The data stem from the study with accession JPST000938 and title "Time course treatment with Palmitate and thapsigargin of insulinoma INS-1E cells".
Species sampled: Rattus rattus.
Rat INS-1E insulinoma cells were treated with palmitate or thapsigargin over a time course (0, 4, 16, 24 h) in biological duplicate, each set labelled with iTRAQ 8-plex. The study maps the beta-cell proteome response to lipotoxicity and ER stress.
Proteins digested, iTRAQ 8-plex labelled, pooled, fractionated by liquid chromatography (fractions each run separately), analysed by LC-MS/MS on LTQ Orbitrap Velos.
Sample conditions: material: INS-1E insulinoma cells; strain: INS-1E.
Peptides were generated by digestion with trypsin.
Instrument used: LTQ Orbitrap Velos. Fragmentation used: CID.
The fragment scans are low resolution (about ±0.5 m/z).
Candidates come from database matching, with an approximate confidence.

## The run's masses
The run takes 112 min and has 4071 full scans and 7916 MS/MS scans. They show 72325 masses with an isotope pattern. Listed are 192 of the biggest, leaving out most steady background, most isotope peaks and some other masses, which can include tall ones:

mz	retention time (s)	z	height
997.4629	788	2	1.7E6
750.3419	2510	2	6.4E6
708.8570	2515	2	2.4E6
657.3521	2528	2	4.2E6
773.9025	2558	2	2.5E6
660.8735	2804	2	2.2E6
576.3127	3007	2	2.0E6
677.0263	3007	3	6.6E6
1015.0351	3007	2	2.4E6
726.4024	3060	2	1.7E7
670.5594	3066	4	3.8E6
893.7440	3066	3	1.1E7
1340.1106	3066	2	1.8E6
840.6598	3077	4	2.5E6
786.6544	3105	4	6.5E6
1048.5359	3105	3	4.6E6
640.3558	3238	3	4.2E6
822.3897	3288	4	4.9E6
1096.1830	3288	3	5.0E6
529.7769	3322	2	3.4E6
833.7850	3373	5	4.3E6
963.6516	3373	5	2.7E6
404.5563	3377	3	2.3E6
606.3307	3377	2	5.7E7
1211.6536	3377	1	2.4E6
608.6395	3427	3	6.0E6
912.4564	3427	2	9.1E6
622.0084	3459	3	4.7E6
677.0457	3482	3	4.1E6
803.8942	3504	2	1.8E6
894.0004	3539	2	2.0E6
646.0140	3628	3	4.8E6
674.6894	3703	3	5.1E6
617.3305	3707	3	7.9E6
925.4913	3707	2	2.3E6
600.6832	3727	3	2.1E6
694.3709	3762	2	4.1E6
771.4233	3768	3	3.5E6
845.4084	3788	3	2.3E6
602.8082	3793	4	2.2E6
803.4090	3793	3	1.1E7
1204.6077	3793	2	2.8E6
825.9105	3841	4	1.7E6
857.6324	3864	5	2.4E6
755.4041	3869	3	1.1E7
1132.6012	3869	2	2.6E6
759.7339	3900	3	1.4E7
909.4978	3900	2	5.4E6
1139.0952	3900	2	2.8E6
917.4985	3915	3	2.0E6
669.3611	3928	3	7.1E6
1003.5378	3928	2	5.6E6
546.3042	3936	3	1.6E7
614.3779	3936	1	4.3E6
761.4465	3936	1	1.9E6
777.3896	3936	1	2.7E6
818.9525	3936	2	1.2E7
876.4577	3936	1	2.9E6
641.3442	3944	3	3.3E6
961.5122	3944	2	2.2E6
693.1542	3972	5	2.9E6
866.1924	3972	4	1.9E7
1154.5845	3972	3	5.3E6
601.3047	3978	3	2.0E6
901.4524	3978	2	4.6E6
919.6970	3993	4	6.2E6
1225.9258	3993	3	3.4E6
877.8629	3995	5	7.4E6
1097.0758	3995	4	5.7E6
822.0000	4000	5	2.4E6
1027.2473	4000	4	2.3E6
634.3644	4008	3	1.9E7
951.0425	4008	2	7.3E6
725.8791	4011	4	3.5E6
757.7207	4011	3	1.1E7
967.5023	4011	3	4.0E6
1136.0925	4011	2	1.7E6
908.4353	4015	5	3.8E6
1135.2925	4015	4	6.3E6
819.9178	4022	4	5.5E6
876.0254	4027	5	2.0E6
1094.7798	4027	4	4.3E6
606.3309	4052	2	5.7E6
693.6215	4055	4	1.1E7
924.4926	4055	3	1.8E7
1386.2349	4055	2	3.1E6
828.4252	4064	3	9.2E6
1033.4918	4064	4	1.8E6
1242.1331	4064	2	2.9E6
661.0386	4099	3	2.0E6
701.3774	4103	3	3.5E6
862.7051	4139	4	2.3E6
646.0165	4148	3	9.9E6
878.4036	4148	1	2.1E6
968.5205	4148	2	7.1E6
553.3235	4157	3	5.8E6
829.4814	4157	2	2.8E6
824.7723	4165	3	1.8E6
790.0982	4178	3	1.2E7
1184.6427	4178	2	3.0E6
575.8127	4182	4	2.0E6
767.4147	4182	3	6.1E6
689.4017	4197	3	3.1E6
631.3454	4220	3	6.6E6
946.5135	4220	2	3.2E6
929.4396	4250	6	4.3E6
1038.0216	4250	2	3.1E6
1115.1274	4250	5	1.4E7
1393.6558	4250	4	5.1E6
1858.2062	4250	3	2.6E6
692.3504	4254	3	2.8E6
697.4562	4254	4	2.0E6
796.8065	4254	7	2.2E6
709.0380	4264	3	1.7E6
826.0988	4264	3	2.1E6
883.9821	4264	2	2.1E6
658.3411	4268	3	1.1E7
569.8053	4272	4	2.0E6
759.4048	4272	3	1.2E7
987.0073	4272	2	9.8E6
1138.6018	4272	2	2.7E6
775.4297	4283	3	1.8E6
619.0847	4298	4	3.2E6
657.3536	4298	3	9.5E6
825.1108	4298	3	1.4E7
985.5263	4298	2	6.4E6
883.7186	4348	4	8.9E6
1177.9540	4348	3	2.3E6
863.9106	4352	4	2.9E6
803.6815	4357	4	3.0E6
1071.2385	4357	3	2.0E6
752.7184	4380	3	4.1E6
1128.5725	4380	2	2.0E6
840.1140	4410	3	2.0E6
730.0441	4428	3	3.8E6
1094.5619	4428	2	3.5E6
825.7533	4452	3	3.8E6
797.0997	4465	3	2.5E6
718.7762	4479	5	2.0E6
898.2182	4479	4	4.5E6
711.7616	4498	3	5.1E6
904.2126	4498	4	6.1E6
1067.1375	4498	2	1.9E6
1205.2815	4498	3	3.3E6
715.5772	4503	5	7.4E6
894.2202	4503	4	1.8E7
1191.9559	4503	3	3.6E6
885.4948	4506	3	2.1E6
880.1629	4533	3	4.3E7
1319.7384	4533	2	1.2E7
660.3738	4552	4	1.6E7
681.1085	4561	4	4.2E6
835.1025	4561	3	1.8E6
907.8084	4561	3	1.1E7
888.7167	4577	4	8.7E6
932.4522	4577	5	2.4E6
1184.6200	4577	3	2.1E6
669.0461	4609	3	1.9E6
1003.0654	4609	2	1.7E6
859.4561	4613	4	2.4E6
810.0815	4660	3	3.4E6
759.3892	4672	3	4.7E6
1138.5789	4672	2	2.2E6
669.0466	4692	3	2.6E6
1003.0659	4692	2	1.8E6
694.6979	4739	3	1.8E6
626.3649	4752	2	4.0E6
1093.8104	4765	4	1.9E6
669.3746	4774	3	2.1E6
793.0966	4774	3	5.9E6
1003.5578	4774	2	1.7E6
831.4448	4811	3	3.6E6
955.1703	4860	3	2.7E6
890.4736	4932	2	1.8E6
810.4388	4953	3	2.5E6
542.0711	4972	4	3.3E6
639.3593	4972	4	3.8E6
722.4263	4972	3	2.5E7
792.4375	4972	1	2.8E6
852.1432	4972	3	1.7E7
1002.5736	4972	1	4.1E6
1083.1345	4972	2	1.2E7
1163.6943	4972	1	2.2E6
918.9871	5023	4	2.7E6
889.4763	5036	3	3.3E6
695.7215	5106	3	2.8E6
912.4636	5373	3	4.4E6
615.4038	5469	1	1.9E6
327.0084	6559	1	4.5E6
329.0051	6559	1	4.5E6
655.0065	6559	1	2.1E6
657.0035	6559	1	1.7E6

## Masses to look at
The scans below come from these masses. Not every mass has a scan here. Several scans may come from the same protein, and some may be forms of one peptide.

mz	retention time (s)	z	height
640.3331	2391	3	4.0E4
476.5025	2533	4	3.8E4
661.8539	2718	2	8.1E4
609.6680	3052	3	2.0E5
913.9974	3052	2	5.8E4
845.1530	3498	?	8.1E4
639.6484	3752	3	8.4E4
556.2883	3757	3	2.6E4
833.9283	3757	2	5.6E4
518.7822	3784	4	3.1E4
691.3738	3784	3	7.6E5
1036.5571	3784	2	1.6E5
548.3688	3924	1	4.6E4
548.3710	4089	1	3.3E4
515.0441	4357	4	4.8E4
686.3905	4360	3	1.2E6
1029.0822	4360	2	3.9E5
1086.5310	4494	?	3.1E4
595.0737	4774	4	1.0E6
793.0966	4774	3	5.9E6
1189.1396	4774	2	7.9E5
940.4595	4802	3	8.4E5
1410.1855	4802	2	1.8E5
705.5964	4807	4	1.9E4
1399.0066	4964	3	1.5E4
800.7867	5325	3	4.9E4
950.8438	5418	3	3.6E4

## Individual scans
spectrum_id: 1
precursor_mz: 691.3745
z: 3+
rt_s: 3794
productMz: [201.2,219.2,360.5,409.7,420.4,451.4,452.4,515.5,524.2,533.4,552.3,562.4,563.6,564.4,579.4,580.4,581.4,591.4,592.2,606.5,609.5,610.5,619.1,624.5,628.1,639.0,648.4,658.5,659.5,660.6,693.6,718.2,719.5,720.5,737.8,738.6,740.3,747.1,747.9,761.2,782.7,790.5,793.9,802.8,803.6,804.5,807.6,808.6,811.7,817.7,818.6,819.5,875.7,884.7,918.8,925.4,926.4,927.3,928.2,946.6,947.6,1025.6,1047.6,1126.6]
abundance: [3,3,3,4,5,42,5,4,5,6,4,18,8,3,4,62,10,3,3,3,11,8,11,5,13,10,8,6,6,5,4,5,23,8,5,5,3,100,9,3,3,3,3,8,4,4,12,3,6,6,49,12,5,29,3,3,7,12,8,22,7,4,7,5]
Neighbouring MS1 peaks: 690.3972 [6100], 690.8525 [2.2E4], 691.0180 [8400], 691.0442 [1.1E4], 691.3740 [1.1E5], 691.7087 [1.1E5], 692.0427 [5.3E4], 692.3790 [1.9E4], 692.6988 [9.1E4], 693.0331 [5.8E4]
Annotated peaks: 451.4 (y1 +K[+304.2054]) | 580.4 (y2 +E) | 693.6 (y3 +L) | 807.6 (y4 +N) | 1025.6 (y5 +W[+31.9898]) | 1126.6 (y6 +T) | 628.1 (y7^2+ +Q) | 420.4 (b1 +[+304.2054]-D) | 533.4 (b2 +I) | 648.4 (b3 +D) | 719.5 (b4 +A) | 818.6 (b5 +V) | 946.6 (b6 +Q) | 1047.6 (b7 +T) | 747.1 (b10^2+ +W[+31.9898]NL) | 562.4 (y2-H2O) | 619.1 (y7-H2O^2+) | 452.4 (y1 isotope) | 581.4 (y2 isotope) | 720.5 (b4 isotope) | 808.6 (y4 isotope) | 819.5 (b5 isotope) | 947.6 (b6 isotope)
Leading candidate: [+304.2054]-DIDAVQTW[+31.9898]NLEK[+304.2054]
Estimated probability: 90%
Protein: Microtubule-actin cross-linking factor 1 (Macf1, D3ZHV2, Rattus norvegicus)

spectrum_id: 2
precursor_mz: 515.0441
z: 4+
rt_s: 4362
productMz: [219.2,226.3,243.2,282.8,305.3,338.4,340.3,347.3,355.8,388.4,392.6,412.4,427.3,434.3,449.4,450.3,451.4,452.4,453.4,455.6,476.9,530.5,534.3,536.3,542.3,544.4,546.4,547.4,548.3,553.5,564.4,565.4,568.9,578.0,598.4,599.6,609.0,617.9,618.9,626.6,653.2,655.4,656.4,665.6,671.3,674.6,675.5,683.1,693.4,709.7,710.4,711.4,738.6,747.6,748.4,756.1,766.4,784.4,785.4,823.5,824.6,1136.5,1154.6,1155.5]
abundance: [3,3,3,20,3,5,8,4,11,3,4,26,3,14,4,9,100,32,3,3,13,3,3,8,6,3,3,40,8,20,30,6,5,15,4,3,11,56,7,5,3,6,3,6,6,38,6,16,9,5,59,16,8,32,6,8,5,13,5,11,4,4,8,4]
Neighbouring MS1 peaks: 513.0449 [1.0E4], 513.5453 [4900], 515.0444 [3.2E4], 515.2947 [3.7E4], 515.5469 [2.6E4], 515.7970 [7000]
Annotated peaks: 451.4 (y1 +K[+304.2054]) | 226.3 (y1^2+) | 564.4 (y2 +L) | 282.8 (y2^2+) | 693.4 (y3 +E) | 347.3 (y3^2+) | 553.5 (y7^2+) | 617.9 (y8^2+ +E) | 674.6 (y9^2+ +L) | 756.1 (y10^2+ +Y) | 434.3 (b1 +[+304.2054]-E) | 547.4 (b2 +L) | 710.4 (b3 +Y) | 355.8 (b3^2+) | 823.5 (b4 +L) | 412.4 (b4^2+) | 476.9 (b5^2+ +E) | 534.3 (b6^2+ +D) | 1154.6 (b7 +S) | 578.0 (b7^2+) | 683.1 (b9^2+ +PL) | 747.6 (b10^2+ +E) | 546.4 (y2-H2O) | 609.0 (y8-H2O^2+) | 452.4 (y1 isotope) | 548.3 (b2 isotope) | 565.4 (y2 isotope) | 711.4 (b3 isotope) | 824.6 (b4 isotope) | 1155.5 (b7 isotope)
Leading candidate: [+304.2054]-ELYLEDSPLELK[+304.2054]
Estimated probability: 99%
Protein: Nuclear pore membrane glycoprotein 210 (Nup210, P11654, Rattus norvegicus)

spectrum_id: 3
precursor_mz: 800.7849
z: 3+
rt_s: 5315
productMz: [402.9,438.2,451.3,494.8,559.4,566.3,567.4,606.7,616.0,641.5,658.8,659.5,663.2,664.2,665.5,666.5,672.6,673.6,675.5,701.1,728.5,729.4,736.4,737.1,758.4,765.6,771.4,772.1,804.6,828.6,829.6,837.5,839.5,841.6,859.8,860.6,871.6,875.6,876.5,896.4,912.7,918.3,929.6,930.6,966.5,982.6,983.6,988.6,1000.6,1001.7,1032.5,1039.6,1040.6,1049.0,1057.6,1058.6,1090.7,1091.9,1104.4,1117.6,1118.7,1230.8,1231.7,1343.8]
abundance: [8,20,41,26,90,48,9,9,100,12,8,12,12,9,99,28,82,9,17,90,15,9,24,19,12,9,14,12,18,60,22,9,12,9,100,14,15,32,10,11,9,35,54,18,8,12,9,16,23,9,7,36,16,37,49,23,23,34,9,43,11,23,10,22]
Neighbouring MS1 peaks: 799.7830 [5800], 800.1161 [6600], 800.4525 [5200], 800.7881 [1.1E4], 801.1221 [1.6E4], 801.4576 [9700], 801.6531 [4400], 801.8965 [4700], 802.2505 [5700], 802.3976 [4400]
Annotated peaks: 451.3 (y1 +K[+304.2054]) | 566.3 (y2 +D) | 665.5 (y3 +V) | 828.6 (y4 +Y) | 929.6 (y5 +T) | 1000.6 (y6 +A) | 1057.6 (y7 +G) | 675.5 (b4) | 804.6 (b5 +E) | 875.6 (b6 +A) | 988.6 (b7 +L) | 1117.6 (b8 +E) | 559.4 (b8^2+) | 1230.8 (b9 +L) | 616.0 (b9^2+) | 1343.8 (b10 +L) | 672.6 (b10^2+) | 701.1 (b11^2+ +G) | 736.4 (b12^2+ +A) | 918.3 (b15^2+ +TYV) | 1039.6 (y7-H2O) | 859.8 (b14-H2O^2+) | 966.5 (b16-H2O^2+) | 567.4 (y2 isotope) | 666.5 (y3 isotope) | 829.6 (y4 isotope) | 876.5 (b6 isotope) | 930.6 (y5 isotope) | 1001.7 (y6 isotope) | 1058.6 (y7 isotope) | 1118.7 (b8 isotope) | 1231.7 (b9 isotope)
Leading candidate: [+304.2054]-EAAVEALELLGATYVDK[+304.2054]
Estimated probability: 99%
Protein: Protein fem-1 homolog A (Fem1a, Q4V890, Rattus norvegicus)

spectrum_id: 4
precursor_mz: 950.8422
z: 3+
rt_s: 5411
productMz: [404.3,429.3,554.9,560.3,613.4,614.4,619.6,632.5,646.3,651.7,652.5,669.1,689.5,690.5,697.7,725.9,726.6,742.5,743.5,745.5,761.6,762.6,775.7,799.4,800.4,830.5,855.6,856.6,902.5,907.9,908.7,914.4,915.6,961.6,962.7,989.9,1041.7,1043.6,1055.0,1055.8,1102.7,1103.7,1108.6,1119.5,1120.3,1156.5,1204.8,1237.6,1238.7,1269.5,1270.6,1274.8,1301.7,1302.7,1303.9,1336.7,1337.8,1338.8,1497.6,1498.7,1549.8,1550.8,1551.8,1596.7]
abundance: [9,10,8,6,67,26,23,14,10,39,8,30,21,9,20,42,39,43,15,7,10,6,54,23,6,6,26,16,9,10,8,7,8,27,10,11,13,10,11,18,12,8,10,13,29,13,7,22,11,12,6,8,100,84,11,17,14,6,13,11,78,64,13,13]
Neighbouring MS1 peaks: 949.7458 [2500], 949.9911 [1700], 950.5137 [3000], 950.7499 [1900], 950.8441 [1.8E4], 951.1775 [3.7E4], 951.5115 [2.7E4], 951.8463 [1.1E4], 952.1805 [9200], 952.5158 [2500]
Annotated peaks: 613.4 (y5) | 742.5 (y6 +E) | 855.6 (y7 +L) | 1041.7 (y9 +SV) | 1204.8 (y10 +Y) | 1301.7 (y11 +P) | 651.7 (y11^2+) | 646.3 (b3 +[+304.2054]-NNI) | 761.6 (b4 +D) | 961.6 (b6 +SI) | 1108.6 (b7 +F) | 554.9 (b7^2+) | 1237.6 (b8 +E) | 1336.7 (b9 +V) | 725.9 (b11^2+ +GG) | 1549.8 (b12 +V) | 775.7 (b12^2+) | 1055.0 (b17^2+) | 1119.5 (b18^2+ +E) | 830.5 (b5-H2O) | 614.4 (y5 isotope) | 743.5 (y6 isotope) | 762.6 (b4 isotope) | 856.6 (y7 isotope) | 962.7 (b6 isotope) | 1238.7 (b8 isotope) | 1302.7 (y11 isotope) | 1337.8 (b9 isotope) | 1550.8 (b12 isotope)
Leading candidate: [+304.2054]-NNIDSIFEVGGVPYSVLEPVLER
Estimated probability: 99%
Protein: Elongin-A (Eloa, Q63187, Rattus norvegicus)

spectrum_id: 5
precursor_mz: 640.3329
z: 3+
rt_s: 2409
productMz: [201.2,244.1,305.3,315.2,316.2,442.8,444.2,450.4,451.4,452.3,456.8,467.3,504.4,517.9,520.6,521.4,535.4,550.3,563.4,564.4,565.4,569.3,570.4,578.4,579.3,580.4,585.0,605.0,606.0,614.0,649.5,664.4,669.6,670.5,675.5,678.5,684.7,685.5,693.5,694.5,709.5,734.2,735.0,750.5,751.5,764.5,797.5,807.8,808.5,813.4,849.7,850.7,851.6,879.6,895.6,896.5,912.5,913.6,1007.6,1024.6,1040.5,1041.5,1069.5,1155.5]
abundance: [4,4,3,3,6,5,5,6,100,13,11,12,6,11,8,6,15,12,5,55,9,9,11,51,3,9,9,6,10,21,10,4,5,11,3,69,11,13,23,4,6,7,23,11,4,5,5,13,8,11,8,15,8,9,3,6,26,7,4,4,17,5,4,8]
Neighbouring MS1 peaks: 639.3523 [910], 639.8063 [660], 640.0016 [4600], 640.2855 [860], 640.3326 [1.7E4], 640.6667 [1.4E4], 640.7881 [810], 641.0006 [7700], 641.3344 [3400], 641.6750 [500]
Annotated peaks: 451.4 (y1 +K[+304.2054]) | 564.4 (y2 +L) | 693.5 (y3 +E) | 879.6 (y5 +DA) | 1007.6 (y6 +Q) | 504.4 (y6^2+) | 813.4 (b4) | 912.5 (b5 +V) | 456.8 (b5^2+) | 1040.5 (b6 +Q) | 1155.5 (b7 +D) | 578.4 (b7^2+) | 614.0 (b8^2+ +A) | 678.5 (b9^2+ +E) | 735.0 (b10^2+ +L) | 675.5 (y3-H2O) | 569.3 (b7-H2O^2+) | 452.3 (y1 isotope) | 565.4 (y2 isotope) | 694.5 (y3 isotope) | 913.6 (b5 isotope) | 1041.5 (b6 isotope)
Leading candidate: [+304.2054]-SEM[+31.9898]EVQDAELK[+304.2054]
Estimated probability: 85%
Protein: Proliferation-associated protein 2G4 (Pa2g4, Q6AYD3, Rattus norvegicus)

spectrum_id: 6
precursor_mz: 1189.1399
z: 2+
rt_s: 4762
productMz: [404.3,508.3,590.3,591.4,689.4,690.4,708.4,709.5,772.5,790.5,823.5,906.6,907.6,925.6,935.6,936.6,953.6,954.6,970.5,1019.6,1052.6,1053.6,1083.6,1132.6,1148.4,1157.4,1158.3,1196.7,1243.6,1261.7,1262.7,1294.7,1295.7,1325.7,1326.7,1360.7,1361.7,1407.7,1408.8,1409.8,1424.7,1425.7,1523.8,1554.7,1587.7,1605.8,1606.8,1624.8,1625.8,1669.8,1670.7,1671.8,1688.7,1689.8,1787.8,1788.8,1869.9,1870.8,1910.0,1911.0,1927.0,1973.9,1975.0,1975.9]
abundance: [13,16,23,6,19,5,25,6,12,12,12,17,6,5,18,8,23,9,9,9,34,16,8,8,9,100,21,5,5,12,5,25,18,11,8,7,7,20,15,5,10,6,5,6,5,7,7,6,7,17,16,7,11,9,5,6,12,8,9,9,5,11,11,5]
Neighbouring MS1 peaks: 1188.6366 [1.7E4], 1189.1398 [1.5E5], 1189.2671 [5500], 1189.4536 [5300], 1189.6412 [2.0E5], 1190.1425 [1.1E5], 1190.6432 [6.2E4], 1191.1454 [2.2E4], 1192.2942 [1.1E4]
Annotated peaks: 508.3 (y2 +GK[+304.2054]) | 708.4 (y4 +AE) | 823.5 (y5 +D) | 970.5 (y6 +M[+15.9949]) | 1083.6 (y7 +L) | 1196.7 (y8 +L) | 1325.7 (y9 +E) | 1424.7 (y10 +V) | 1587.7 (y11 +Y) | 1688.7 (y12 +T) | 1787.8 (y13 +V) | 1973.9 (y15 +GE) | 404.3 (b1 +[+304.2054]-V) | 590.3 (b3 +GE) | 689.4 (b4 +V) | 790.5 (b5 +T) | 953.6 (b6 +Y) | 1052.6 (b7 +V) | 1294.7 (b9 +EL) | 1554.7 (b11 +LM[+15.9949]) | 1669.8 (b12 +D) | 1869.9 (b14 +AE) | 1927.0 (b15 +G) | 772.5 (b5-H2O) | 935.6 (b6-H2O) | 925.6 (a6) | 1407.7 (b10 or y10-NH3) | 591.4 (b3 isotope) | 709.5 (y4 isotope) | 936.6 (b6-H2O isotope) | 954.6 (b6 isotope) | 1053.6 (b7 isotope) | 1295.7 (b9 isotope) | 1326.7 (y9 isotope) | 1425.7 (y10 isotope) | 1670.7 (b12 isotope) | 1689.8 (y12 isotope) | 1788.8 (y13 isotope) | 1870.8 (b14 isotope) | 1975.0 (y15 isotope)
Leading candidate: [+304.2054]-VGEVTYVELLM[+15.9949]DAEGK[+304.2054]
Estimated probability: 99%
Protein: Heterogeneous nuclear ribonucleoprotein M (Hnrnpm, Q62826, Rattus norvegicus)

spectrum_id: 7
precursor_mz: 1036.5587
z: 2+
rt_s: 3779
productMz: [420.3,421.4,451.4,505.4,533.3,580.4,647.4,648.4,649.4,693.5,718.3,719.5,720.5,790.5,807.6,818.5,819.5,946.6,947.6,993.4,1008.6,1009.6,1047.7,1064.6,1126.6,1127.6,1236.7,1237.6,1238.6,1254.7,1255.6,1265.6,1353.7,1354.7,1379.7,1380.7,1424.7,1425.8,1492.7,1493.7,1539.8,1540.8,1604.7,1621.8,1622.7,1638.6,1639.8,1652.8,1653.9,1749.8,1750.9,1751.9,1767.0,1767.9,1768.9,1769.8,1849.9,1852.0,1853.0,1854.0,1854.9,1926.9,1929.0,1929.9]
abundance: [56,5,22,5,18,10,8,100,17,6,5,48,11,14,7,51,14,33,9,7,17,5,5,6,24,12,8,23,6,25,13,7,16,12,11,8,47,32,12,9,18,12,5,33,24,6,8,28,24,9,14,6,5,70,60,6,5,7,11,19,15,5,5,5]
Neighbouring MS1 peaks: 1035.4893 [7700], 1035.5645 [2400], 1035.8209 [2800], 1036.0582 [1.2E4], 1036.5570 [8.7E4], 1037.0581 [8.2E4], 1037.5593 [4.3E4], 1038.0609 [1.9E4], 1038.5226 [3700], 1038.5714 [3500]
The same neutral mass as scan 1, in a different charge state and at about the same time. Recurring here: scan 1's b5, b6, b7, y1, y2, y3, y4 and y6.
Annotated peaks: 451.4 (y1 +K[+304.2054]) | 580.4 (y2 +E) | 693.5 (y3 +L) | 807.6 (y4 +N) | 1126.6 (y6 +TW[+31.9898]) | 1254.7 (y7 +Q) | 1353.7 (y8 +V) | 1424.7 (y9 +A) | 1539.8 (y10 +D) | 1652.8 (y11 +I) | 420.3 (b1 +[+304.2054]-D) | 533.3 (b2 +I) | 648.4 (b3 +D) | 719.5 (b4 +A) | 818.5 (b5 +V) | 946.6 (b6 +Q) | 1047.7 (b7 +T) | 1265.6 (b8 +W[+31.9898]) | 1379.7 (b9 +N) | 1492.7 (b10 +L) | 1621.8 (b11 +E) | 1008.6 (y5-NH3) | 1236.7 (y7-H2O) | 1604.7 (b11-NH3) | 505.4 (a2) | 790.5 (a5 or y4-NH3) | 1237.6 (y7-NH3 or a8) | 421.4 (b1 isotope) | 649.4 (b3 isotope) | 720.5 (b4 isotope) | 819.5 (b5 isotope) | 947.6 (b6 isotope) | 1009.6 (y5-NH3 isotope) | 1127.6 (y6 isotope) | 1255.6 (y7 isotope) | 1354.7 (y8 isotope) | 1380.7 (b9 isotope) | 1425.8 (y9 isotope) | 1493.7 (b10 isotope) | 1540.8 (y10 isotope) | 1622.7 (b11 isotope) | 1653.9 (y11 isotope)
Leading candidate: [+304.2054]-DIDAVQTW[+31.9898]NLEK[+304.2054]
Estimated probability: 90%
Protein: Microtubule-actin cross-linking factor 1 (Macf1, D3ZHV2, Rattus norvegicus)

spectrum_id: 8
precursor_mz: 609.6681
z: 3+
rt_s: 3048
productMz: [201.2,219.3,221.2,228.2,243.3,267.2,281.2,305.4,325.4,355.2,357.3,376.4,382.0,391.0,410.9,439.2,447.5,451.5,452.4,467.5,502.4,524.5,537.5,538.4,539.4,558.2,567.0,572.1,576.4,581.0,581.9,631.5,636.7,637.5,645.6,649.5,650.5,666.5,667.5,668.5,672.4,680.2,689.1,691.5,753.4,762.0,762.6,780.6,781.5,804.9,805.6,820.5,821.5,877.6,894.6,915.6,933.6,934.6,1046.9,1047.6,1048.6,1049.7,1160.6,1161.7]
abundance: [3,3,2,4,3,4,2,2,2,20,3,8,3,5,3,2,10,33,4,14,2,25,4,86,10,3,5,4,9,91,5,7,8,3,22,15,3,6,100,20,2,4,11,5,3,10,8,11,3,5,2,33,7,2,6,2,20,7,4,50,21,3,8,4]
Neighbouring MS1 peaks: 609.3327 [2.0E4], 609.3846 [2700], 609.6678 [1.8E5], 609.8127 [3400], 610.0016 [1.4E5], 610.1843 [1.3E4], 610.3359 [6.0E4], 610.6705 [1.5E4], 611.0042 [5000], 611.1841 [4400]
Annotated peaks: 451.5 (y1 +K[+304.2054]) | 538.4 (y2 +S) | 667.5 (y3 +E) | 780.6 (y4 +I) | 391.0 (y4^2+) | 894.6 (y5 +N) | 376.4 (b1 +[+304.2054]-A) | 576.4 (b3 +AE) | 691.5 (b4 +D) | 820.5 (b5 +E) | 410.9 (b5^2+) | 933.6 (b6 +L) | 467.5 (b6^2+) | 1047.6 (b7 +N) | 524.5 (b7^2+) | 1160.6 (b8 +I) | 581.0 (b8^2+) | 645.6 (b9^2+ +E) | 689.1 (b10^2+ +S) | 649.5 (y3-H2O) | 762.6 (y4-H2O) | 877.6 (y5-NH3) | 915.6 (b6-H2O) | 447.5 (b2 or y5^2+) | 452.4 (y1 isotope) | 539.4 (y2 isotope) | 668.5 (y3 isotope) | 781.5 (y4 isotope) | 821.5 (b5 isotope) | 934.6 (b6 isotope) | 1048.6 (b7 isotope) | 1161.7 (b8 isotope)
Leading candidate: [+304.2054]-AAEDELNIESK[+304.2054]
Estimated probability: 99%
Protein: Mitochondrial inner membrane m-AAA protease component paraplegin (Spg7, Q7TT47, Rattus norvegicus)

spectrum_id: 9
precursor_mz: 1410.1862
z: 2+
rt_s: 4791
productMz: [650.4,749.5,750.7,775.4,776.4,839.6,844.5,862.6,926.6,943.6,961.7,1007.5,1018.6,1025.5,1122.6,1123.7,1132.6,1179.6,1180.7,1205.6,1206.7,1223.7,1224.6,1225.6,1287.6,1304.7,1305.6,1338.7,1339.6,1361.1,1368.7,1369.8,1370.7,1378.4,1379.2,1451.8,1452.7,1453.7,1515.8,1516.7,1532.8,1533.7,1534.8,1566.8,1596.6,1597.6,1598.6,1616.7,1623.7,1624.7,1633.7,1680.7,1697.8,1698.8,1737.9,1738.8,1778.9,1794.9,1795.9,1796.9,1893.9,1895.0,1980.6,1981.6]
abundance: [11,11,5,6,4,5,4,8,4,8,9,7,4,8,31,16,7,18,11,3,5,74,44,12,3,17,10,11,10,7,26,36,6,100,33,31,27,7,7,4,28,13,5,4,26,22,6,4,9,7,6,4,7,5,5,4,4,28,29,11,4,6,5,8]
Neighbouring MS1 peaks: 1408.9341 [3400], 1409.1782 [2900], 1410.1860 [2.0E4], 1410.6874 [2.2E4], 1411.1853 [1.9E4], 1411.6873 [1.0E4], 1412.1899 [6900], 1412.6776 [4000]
Annotated peaks: 650.4 (y5) | 749.5 (y6 +V) | 1122.6 (y9 +PFE) | 1223.7 (y10 +T) | 1338.7 (y11 +D) | 1451.8 (y12 +I) | 1566.8 (y13 +D) | 1623.7 (y14 +G) | 1737.9 (y15 +N) | 1893.9 (y17 +VG) | 839.6 (b4) | 926.6 (b5 +S) | 1368.7 (b10) | 1596.6 (b12 +ID) | 1697.8 (b13 +T) | 1205.6 (y10-H2O) | 1206.7 (y10-NH3) | 1179.6 (b8-NH3) | 1680.7 (b13-NH3) | 1025.5 (b6 or y8) | 1794.9 (y16 or b14) | 1123.7 (y9 isotope) | 1180.7 (b8-NH3 isotope) | 1224.6 (y10 isotope) | 1339.6 (y11 isotope) | 1452.7 (y12 isotope) | 1597.6 (b12 isotope) | 1624.7 (y14 isotope) | 1698.8 (b13 isotope) | 1738.8 (y15 isotope)
Leading candidate: [+304.2054]-M[+15.9949]C[+57.0215]INSVGNGDIDTPFEVSQFLR
Estimated probability: 99%
Protein: Translin-associated protein X (Tsnax, Q9JHB5, Rattus norvegicus)

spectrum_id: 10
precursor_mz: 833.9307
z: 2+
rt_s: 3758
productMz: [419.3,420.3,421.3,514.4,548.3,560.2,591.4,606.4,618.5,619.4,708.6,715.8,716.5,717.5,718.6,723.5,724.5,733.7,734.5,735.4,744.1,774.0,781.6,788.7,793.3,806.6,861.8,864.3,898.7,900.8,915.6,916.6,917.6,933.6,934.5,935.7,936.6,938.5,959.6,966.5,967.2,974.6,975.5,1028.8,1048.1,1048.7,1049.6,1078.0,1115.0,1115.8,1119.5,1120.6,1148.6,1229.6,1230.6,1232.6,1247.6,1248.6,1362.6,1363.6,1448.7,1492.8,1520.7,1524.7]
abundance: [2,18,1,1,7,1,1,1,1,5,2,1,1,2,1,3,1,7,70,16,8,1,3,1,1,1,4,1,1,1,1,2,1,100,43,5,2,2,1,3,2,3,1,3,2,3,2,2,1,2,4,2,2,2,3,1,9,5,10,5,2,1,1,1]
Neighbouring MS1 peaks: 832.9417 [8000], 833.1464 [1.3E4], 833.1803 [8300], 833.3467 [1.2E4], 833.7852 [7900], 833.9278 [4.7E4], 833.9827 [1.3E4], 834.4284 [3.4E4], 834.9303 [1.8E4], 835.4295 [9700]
Annotated peaks: 933.6 (y7) | 1048.7 (y8 +D) | 1247.6 (y10 +QA) | 420.3 (b1 +[+304.2054]-D) | 619.4 (b3 +QA) | 734.5 (b4 +D) | 1119.5 (b7 +PQC[+57.0215]) | 1492.8 (b10 +LFL) | 916.6 (y7-NH3) | 1230.6 (y10-NH3) | 1362.6 (b9-NH3) | 421.3 (b1 isotope) | 735.4 (b4 isotope) | 917.6 (y7-NH3 isotope) | 934.5 (y7 isotope) | 1120.6 (b7 isotope) | 1248.6 (y10 isotope) | 1363.6 (b9-NH3 isotope)
Leading candidate: [+304.2054]-DQADPQC[+57.0215]LFLR
Estimated probability: 99%
Protein: Spectrin beta chain, non-erythrocytic 2 (Sptbn2, Q9QWN8, Rattus norvegicus)

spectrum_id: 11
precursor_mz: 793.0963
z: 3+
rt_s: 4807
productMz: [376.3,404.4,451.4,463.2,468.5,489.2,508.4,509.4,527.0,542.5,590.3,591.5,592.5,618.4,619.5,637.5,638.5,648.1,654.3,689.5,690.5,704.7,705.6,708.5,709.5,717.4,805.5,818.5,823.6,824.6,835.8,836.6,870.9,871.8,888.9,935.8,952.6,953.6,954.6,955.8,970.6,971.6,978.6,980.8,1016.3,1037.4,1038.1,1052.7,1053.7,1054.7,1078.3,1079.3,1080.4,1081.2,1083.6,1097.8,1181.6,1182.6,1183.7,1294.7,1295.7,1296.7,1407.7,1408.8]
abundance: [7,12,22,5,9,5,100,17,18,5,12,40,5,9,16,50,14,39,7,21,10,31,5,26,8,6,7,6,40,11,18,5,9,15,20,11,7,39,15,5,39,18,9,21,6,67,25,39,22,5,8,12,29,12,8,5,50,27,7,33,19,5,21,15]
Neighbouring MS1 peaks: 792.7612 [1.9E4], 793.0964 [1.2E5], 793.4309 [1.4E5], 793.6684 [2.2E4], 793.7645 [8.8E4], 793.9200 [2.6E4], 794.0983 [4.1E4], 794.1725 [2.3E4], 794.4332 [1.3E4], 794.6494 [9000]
The same neutral mass as scan 6, in a different charge state. Shared peaks include that scan's b6, b7, b9, y2, y4, y5, y6 and y7.
Annotated peaks: 451.4 (y1 +K[+304.2054]) | 508.4 (y2 +G) | 637.5 (y3 +E) | 708.5 (y4 +A) | 823.6 (y5 +D) | 970.6 (y6 +M[+15.9949]) | 1083.6 (y7 +L) | 542.5 (y7^2+) | 404.4 (b1 +[+304.2054]-V) | 689.5 (b4 +GEV) | 953.6 (b6 +TY) | 1052.7 (b7 +V) | 527.0 (b7^2+) | 1181.6 (b8 +E) | 591.5 (b8^2+) | 1294.7 (b9 +L) | 648.1 (b9^2+) | 704.7 (b10^2+ +L) | 835.8 (b12^2+ +M[+15.9949]D) | 870.9 (b13^2+ +A) | 935.8 (b14^2+ +E) | 619.5 (y3-H2O) | 805.5 (y5-H2O) | 952.6 (y6-H2O) | 654.3 (y9-H2O^2+) | 978.6 (y15-H2O^2+) | 376.3 (a1) | 1407.7 (b10 or y10-NH3) | 509.4 (y2 isotope) | 638.5 (y3 isotope) | 709.5 (y4 isotope) | 824.6 (y5 isotope) | 954.6 (b6 isotope) | 971.6 (y6 isotope) | 1053.7 (b7 isotope) | 1182.6 (b8 isotope) | 1295.7 (b9 isotope)
Leading candidate: [+304.2054]-VGEVTYVELLM[+15.9949]DAEGK[+304.2054]
Estimated probability: 99%
Protein: Heterogeneous nuclear ribonucleoprotein M (Hnrnpm, Q62826, Rattus norvegicus)

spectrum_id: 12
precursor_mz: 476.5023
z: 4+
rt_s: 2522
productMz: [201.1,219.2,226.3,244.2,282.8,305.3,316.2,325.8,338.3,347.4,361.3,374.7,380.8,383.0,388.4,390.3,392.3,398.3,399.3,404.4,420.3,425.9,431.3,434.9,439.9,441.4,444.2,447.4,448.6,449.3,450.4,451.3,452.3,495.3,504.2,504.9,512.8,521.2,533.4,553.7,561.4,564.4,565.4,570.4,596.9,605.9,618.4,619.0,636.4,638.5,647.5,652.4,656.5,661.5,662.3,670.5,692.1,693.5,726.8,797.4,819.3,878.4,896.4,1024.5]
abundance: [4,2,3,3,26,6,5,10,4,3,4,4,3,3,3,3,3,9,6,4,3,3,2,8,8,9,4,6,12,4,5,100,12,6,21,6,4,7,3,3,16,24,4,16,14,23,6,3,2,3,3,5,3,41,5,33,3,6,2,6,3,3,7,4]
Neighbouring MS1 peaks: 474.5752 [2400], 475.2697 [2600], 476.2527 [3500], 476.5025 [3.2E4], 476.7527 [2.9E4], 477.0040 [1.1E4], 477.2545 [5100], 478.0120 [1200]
Against scan 5, the neutral mass is about 16.00 Da lighter. The peaks in common include scan 5's y1, y2 and y3. Shifted by that mass, divided by the ion's charge: that scan's b4 to 797.4, b5 to 896.4, b5^2+ to 448.6, b6 to 1024.5, b7^2+ to 570.4.
Annotated peaks: 451.3 (y1 +K[+304.2054]) | 564.4 (y2 +L) | 282.8 (y2^2+) | 693.5 (y3 +E) | 618.4 (y8^2+) | 392.3 (b1 +[+304.2054]-S) | 521.2 (b2 +E) | 797.4 (b4 +M[+15.9949]E) | 896.4 (b5 +V) | 448.6 (b5^2+) | 1024.5 (b6 +Q) | 512.8 (b6^2+) | 570.4 (b7^2+ +D) | 605.9 (b8^2+ +A) | 670.5 (b9^2+ +E) | 878.4 (b5-H2O) | 439.9 (b5-H2O^2+) | 561.4 (b7-H2O^2+) | 596.9 (b8-H2O^2+) | 661.5 (b9-H2O^2+) | 452.3 (y1 isotope) | 565.4 (y2 isotope)
Leading candidate: [+304.2054]-SEM[+15.9949]EVQDAELK[+304.2054]
Estimated probability: 99%
Protein: Proliferation-associated protein 2G4 (Pa2g4, Q6AYD3, Rattus norvegicus)

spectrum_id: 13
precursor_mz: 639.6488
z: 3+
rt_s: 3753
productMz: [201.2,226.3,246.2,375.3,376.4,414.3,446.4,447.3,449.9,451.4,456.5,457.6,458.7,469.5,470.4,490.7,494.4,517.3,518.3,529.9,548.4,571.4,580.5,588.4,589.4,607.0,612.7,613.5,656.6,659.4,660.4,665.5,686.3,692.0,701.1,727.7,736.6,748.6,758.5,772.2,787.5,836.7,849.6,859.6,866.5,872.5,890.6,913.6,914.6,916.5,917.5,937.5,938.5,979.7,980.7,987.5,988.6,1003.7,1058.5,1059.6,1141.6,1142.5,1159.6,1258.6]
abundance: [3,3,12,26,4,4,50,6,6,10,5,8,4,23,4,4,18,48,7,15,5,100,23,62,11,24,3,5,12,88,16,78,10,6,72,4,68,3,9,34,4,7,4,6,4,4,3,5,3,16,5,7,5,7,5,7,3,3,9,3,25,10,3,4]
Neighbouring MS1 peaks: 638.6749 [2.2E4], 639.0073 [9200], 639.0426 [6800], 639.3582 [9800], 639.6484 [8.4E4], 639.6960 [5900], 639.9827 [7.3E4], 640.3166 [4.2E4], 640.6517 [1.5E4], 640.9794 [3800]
Annotated peaks: 246.2 (y2 +AR) | 375.3 (y3 +E) | 446.4 (y4 +A) | 517.3 (y5 +A) | 588.4 (y6 +A) | 659.4 (y7 +A) | 758.5 (y8 +V) | 859.6 (y9 +T) | 201.2 (b2 +[+42.0106]-SA) | 686.3 (b6) | 787.5 (b7 +T) | 916.5 (b8 +E) | 987.5 (b9 +A) | 494.4 (b9^2+) | 1058.5 (b10 +A) | 529.9 (b10^2+) | 1159.6 (b11 +T) | 580.5 (b11^2+) | 1258.6 (b12 +V) | 665.5 (b13^2+ +A) | 701.1 (b14^2+ +A) | 736.6 (b15^2+ +A) | 772.2 (b16^2+ +A) | 836.7 (b17^2+ +E) | 1141.6 (b11-H2O) | 656.6 (b13-H2O^2+) | 692.0 (b14-H2O^2+) | 571.4 (b11-H2O^2+ or y6-NH3) | 376.4 (y3 isotope) | 447.3 (y4 isotope) | 518.3 (y5 isotope) | 589.4 (y6 isotope) | 660.4 (y7 isotope) | 917.5 (b8 isotope) | 988.6 (b9 isotope) | 1059.6 (b10 isotope) | 1142.5 (b11-H2O isotope)
Leading candidate: [+42.0106]-SAEREATEAATVAAAAEAR
Estimated probability: 99%
Protein: Synaptic vesicle membrane protein VAT-1 homolog (Vat1, Q3MIE4, Rattus norvegicus)

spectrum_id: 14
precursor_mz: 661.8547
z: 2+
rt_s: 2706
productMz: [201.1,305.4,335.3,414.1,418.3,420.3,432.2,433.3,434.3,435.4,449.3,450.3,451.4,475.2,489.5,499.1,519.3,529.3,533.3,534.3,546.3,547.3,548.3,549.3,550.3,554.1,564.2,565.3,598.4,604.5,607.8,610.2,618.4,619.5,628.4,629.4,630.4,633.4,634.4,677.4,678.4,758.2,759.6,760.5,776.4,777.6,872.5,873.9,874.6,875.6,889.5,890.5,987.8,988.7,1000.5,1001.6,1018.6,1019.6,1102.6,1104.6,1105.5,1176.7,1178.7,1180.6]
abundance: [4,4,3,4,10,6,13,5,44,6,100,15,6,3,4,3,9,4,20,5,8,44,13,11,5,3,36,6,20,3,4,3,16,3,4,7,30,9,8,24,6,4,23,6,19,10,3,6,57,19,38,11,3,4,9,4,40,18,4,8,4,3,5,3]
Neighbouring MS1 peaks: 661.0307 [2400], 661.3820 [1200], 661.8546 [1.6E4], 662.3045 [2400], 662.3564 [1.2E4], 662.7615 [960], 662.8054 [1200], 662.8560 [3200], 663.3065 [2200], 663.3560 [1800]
Annotated peaks: 335.3 (y2 +C[+57.0215]R) | 449.3 (y3 +N) | 564.2 (y4 +D) | 677.4 (y5 +L) | 776.4 (y6 +V) | 889.5 (y7 +L) | 434.3 (b1 +[+304.2054]-E) | 547.3 (b2 +L) | 759.6 (b4 +VL) | 874.6 (b5 +D) | 988.7 (b6 +N) | 432.2 (y3-NH3) | 546.3 (y4-H2O) | 872.5 (y7-NH3) | 529.3 (b2-H2O) | 628.4 (b3-H2O) | 629.4 (b3-NH3) | 519.3 (a2) | 618.4 (a3) | 433.3 (y3-NH3 isotope) | 435.4 (b1 isotope) | 450.3 (y3 isotope) | 548.3 (b2 isotope) | 565.3 (y4 isotope) | 678.4 (y5 isotope) | 760.5 (b4 isotope) | 777.6 (y6 isotope) | 875.6 (b5 isotope) | 890.5 (y7 isotope)
Leading candidate: [+304.2054]-ELVLDNC[+57.0215]R
Estimated probability: 99%
Protein: Acidic leucine-rich nuclear phosphoprotein 32 family member A (Anp32a, P49911, Rattus norvegicus)

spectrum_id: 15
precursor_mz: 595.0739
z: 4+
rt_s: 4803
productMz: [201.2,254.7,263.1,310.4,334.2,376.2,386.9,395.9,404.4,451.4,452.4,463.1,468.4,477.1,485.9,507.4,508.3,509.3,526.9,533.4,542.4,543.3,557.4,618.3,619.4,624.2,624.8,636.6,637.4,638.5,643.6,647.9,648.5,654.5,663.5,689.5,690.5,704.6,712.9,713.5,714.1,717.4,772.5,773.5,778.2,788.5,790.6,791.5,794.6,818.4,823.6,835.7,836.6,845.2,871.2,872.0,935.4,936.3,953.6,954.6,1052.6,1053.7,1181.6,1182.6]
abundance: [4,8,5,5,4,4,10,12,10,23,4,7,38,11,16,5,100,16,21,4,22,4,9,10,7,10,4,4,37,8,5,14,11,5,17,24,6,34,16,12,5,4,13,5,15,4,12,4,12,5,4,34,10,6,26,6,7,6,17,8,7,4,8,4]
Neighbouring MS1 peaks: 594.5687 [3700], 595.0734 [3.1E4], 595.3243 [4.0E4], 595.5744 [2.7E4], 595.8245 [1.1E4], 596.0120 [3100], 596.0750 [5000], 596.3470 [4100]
The same neutral mass as scan 11, in a different charge state and at about the same time. Shared peaks include that scan's b10^2+, b12^2+, b13^2+, y1, y2, y3, y5 and y7^2+.
Annotated peaks: 451.4 (y1 +K[+304.2054]) | 508.3 (y2 +G) | 254.7 (y2^2+) | 637.4 (y3 +E) | 823.6 (y5 +DA) | 485.9 (y6^2+ +M[+15.9949]) | 542.4 (y7^2+ +L) | 663.5 (y9^2+ +EL) | 712.9 (y10^2+ +V) | 794.6 (y11^2+ +Y) | 845.2 (y12^2+ +T) | 404.4 (b1 +[+304.2054]-V) | 689.5 (b4 +GEV) | 790.6 (b5 +T) | 395.9 (b5^2+) | 953.6 (b6 +Y) | 1052.6 (b7 +V) | 526.9 (b7^2+) | 1181.6 (b8 +E) | 647.9 (b9^2+ +L) | 704.6 (b10^2+ +L) | 778.2 (b11^2+ +M[+15.9949]) | 835.7 (b12^2+ +D) | 871.2 (b13^2+ +A) | 654.5 (y9-H2O^2+) | 772.5 (b5-H2O) | 452.4 (y1 isotope) | 509.3 (y2 isotope) | 638.5 (y3 isotope) | 773.5 (b5-H2O isotope) | 791.5 (b5 isotope) | 954.6 (b6 isotope) | 1053.7 (b7 isotope) | 1182.6 (b8 isotope)
Leading candidate: [+304.2054]-VGEVTYVELLM[+15.9949]DAEGK[+304.2054]
Estimated probability: 99%
Protein: Heterogeneous nuclear ribonucleoprotein M (Hnrnpm, Q62826, Rattus norvegicus)

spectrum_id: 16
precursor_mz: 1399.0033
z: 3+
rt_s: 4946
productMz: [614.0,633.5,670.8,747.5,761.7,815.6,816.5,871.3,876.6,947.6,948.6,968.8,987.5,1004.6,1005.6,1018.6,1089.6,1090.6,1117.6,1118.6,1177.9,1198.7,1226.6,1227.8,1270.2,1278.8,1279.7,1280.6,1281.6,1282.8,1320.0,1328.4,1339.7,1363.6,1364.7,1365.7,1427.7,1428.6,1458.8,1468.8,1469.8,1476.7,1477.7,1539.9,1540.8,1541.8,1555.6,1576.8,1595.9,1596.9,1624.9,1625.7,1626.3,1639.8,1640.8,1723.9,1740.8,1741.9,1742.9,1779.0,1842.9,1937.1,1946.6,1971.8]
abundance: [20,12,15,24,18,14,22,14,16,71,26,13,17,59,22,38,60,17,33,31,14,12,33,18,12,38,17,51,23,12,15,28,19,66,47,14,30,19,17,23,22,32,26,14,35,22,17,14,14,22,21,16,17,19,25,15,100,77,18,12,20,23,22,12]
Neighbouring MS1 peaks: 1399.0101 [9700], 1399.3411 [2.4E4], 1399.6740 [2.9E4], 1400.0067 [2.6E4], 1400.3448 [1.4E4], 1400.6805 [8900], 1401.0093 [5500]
Annotated peaks: 747.5 (y6) | 876.6 (y7 +E) | 1004.6 (y8 +Q) | 1117.6 (y9 +I) | 1280.6 (y10 +Y) | 1427.7 (y11 +M[+15.9949]) | 1540.8 (y12 +I) | 1639.8 (y13 +V) | 1624.9 (y28^2+) | 633.5 (b3 +[+304.2054]-NTL) | 947.6 (b6 +QAD) | 1018.6 (b7 +A) | 1089.6 (b8 +A) | 1226.6 (b9 +H) | 614.0 (b9^2+) | 1339.7 (b10 +L) | 1468.8 (b11 +E) | 1740.8 (b14 +SGQ) | 871.3 (b14^2+) | 1937.1 (b16 +PV) | 1177.9 (b19^2+ +QC[+57.0215]E) | 1278.8 (b21^2+ +SD) | 1328.4 (b22^2+ +V) | 1539.9 (b25^2+ +IM[+15.9949]Y) | 987.5 (y8-NH3) | 1595.9 (b13-NH3) | 1723.9 (b14-NH3) | 1198.7 (a9) | 948.6 (b6 isotope) | 1005.6 (y8 isotope) | 1090.6 (b8 isotope) | 1281.6 (y10 isotope) | 1469.8 (b11 isotope) | 1541.8 (y12 isotope) | 1741.9 (b14 isotope)
Leading candidate: [+304.2054]-NTLQADAAHLESGQPVQC[+57.0215]ESDVIM[+15.9949]YIQEC[+57.0215]EGLIR
Estimated probability: 99%
Protein: Microtubule-actin cross-linking factor 1 (Macf1, D3ZHV2, Rattus norvegicus)

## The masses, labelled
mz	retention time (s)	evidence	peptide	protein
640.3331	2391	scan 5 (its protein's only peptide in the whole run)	[+304.2054]-SEM[+31.9898]EVQDAELK[+304.2054]	Pa2g4 (rests on one peptide)
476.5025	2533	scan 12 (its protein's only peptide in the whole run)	[+304.2054]-SEM[+15.9949]EVQDAELK[+304.2054]	Pa2g4 (rests on one peptide)
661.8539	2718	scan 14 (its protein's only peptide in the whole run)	[+304.2054]-ELVLDNC[+57.0215]R	Anp32a (rests on one peptide)
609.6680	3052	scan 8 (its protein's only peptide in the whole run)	[+304.2054]-AAEDELNIESK[+304.2054]	Spg7 (rests on one peptide)
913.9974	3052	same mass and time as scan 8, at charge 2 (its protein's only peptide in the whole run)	[+304.2054]-AAEDELNIESK[+304.2054]	Spg7 (rests on one peptide)
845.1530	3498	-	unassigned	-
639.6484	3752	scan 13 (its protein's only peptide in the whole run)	[+42.0106]-SAEREATEAATVAAAAEAR	Vat1 (rests on one peptide)
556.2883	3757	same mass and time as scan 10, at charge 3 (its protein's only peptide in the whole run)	[+304.2054]-DQADPQC[+57.0215]LFLR	Sptbn2 (rests on one peptide)
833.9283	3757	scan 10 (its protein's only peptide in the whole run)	[+304.2054]-DQADPQC[+57.0215]LFLR	Sptbn2 (rests on one peptide)
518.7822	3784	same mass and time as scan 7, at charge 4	[+304.2054]-DIDAVQTW[+31.9898]NLEK[+304.2054]	Macf1
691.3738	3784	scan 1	[+304.2054]-DIDAVQTW[+31.9898]NLEK[+304.2054]	Macf1
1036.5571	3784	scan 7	[+304.2054]-DIDAVQTW[+31.9898]NLEK[+304.2054]	Macf1
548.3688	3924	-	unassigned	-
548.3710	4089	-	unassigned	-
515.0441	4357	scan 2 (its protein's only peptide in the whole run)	[+304.2054]-ELYLEDSPLELK[+304.2054]	Nup210 (rests on one peptide)
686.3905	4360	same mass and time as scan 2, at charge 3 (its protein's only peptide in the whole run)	[+304.2054]-ELYLEDSPLELK[+304.2054]	Nup210 (rests on one peptide)
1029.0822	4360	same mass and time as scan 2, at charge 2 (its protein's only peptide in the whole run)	[+304.2054]-ELYLEDSPLELK[+304.2054]	Nup210 (rests on one peptide)
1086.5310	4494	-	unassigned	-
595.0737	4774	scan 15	[+304.2054]-VGEVTYVELLM[+15.9949]DAEGK[+304.2054]	Hnrnpm
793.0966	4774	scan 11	[+304.2054]-VGEVTYVELLM[+15.9949]DAEGK[+304.2054]	Hnrnpm
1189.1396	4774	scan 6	[+304.2054]-VGEVTYVELLM[+15.9949]DAEGK[+304.2054]	Hnrnpm
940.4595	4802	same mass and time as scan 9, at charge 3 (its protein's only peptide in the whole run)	[+304.2054]-M[+15.9949]C[+57.0215]INSVGNGDIDTPFEVSQFLR	Tsnax (rests on one peptide)
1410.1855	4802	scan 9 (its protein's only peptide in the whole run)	[+304.2054]-M[+15.9949]C[+57.0215]INSVGNGDIDTPFEVSQFLR	Tsnax (rests on one peptide)
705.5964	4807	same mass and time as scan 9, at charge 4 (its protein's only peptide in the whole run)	[+304.2054]-M[+15.9949]C[+57.0215]INSVGNGDIDTPFEVSQFLR	Tsnax (rests on one peptide)
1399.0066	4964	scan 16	[+304.2054]-NTLQADAAHLESGQPVQC[+57.0215]ESDVIM[+15.9949]YIQEC[+57.0215]EGLIR	Macf1
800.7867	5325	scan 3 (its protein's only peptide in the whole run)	[+304.2054]-EAAVEALELLGATYVDK[+304.2054]	Fem1a (rests on one peptide)
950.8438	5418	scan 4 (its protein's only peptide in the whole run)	[+304.2054]-NNIDSIFEVGGVPYSVLEPVLER	Eloa (rests on one peptide)

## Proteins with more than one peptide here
- Scans 1, 7 and 16: 2 peptides of Microtubule-actin cross-linking factor 1 (Macf1, D3ZHV2, Rattus norvegicus). These scans cover residues 452-485 and 966-977 of its 5430 residues.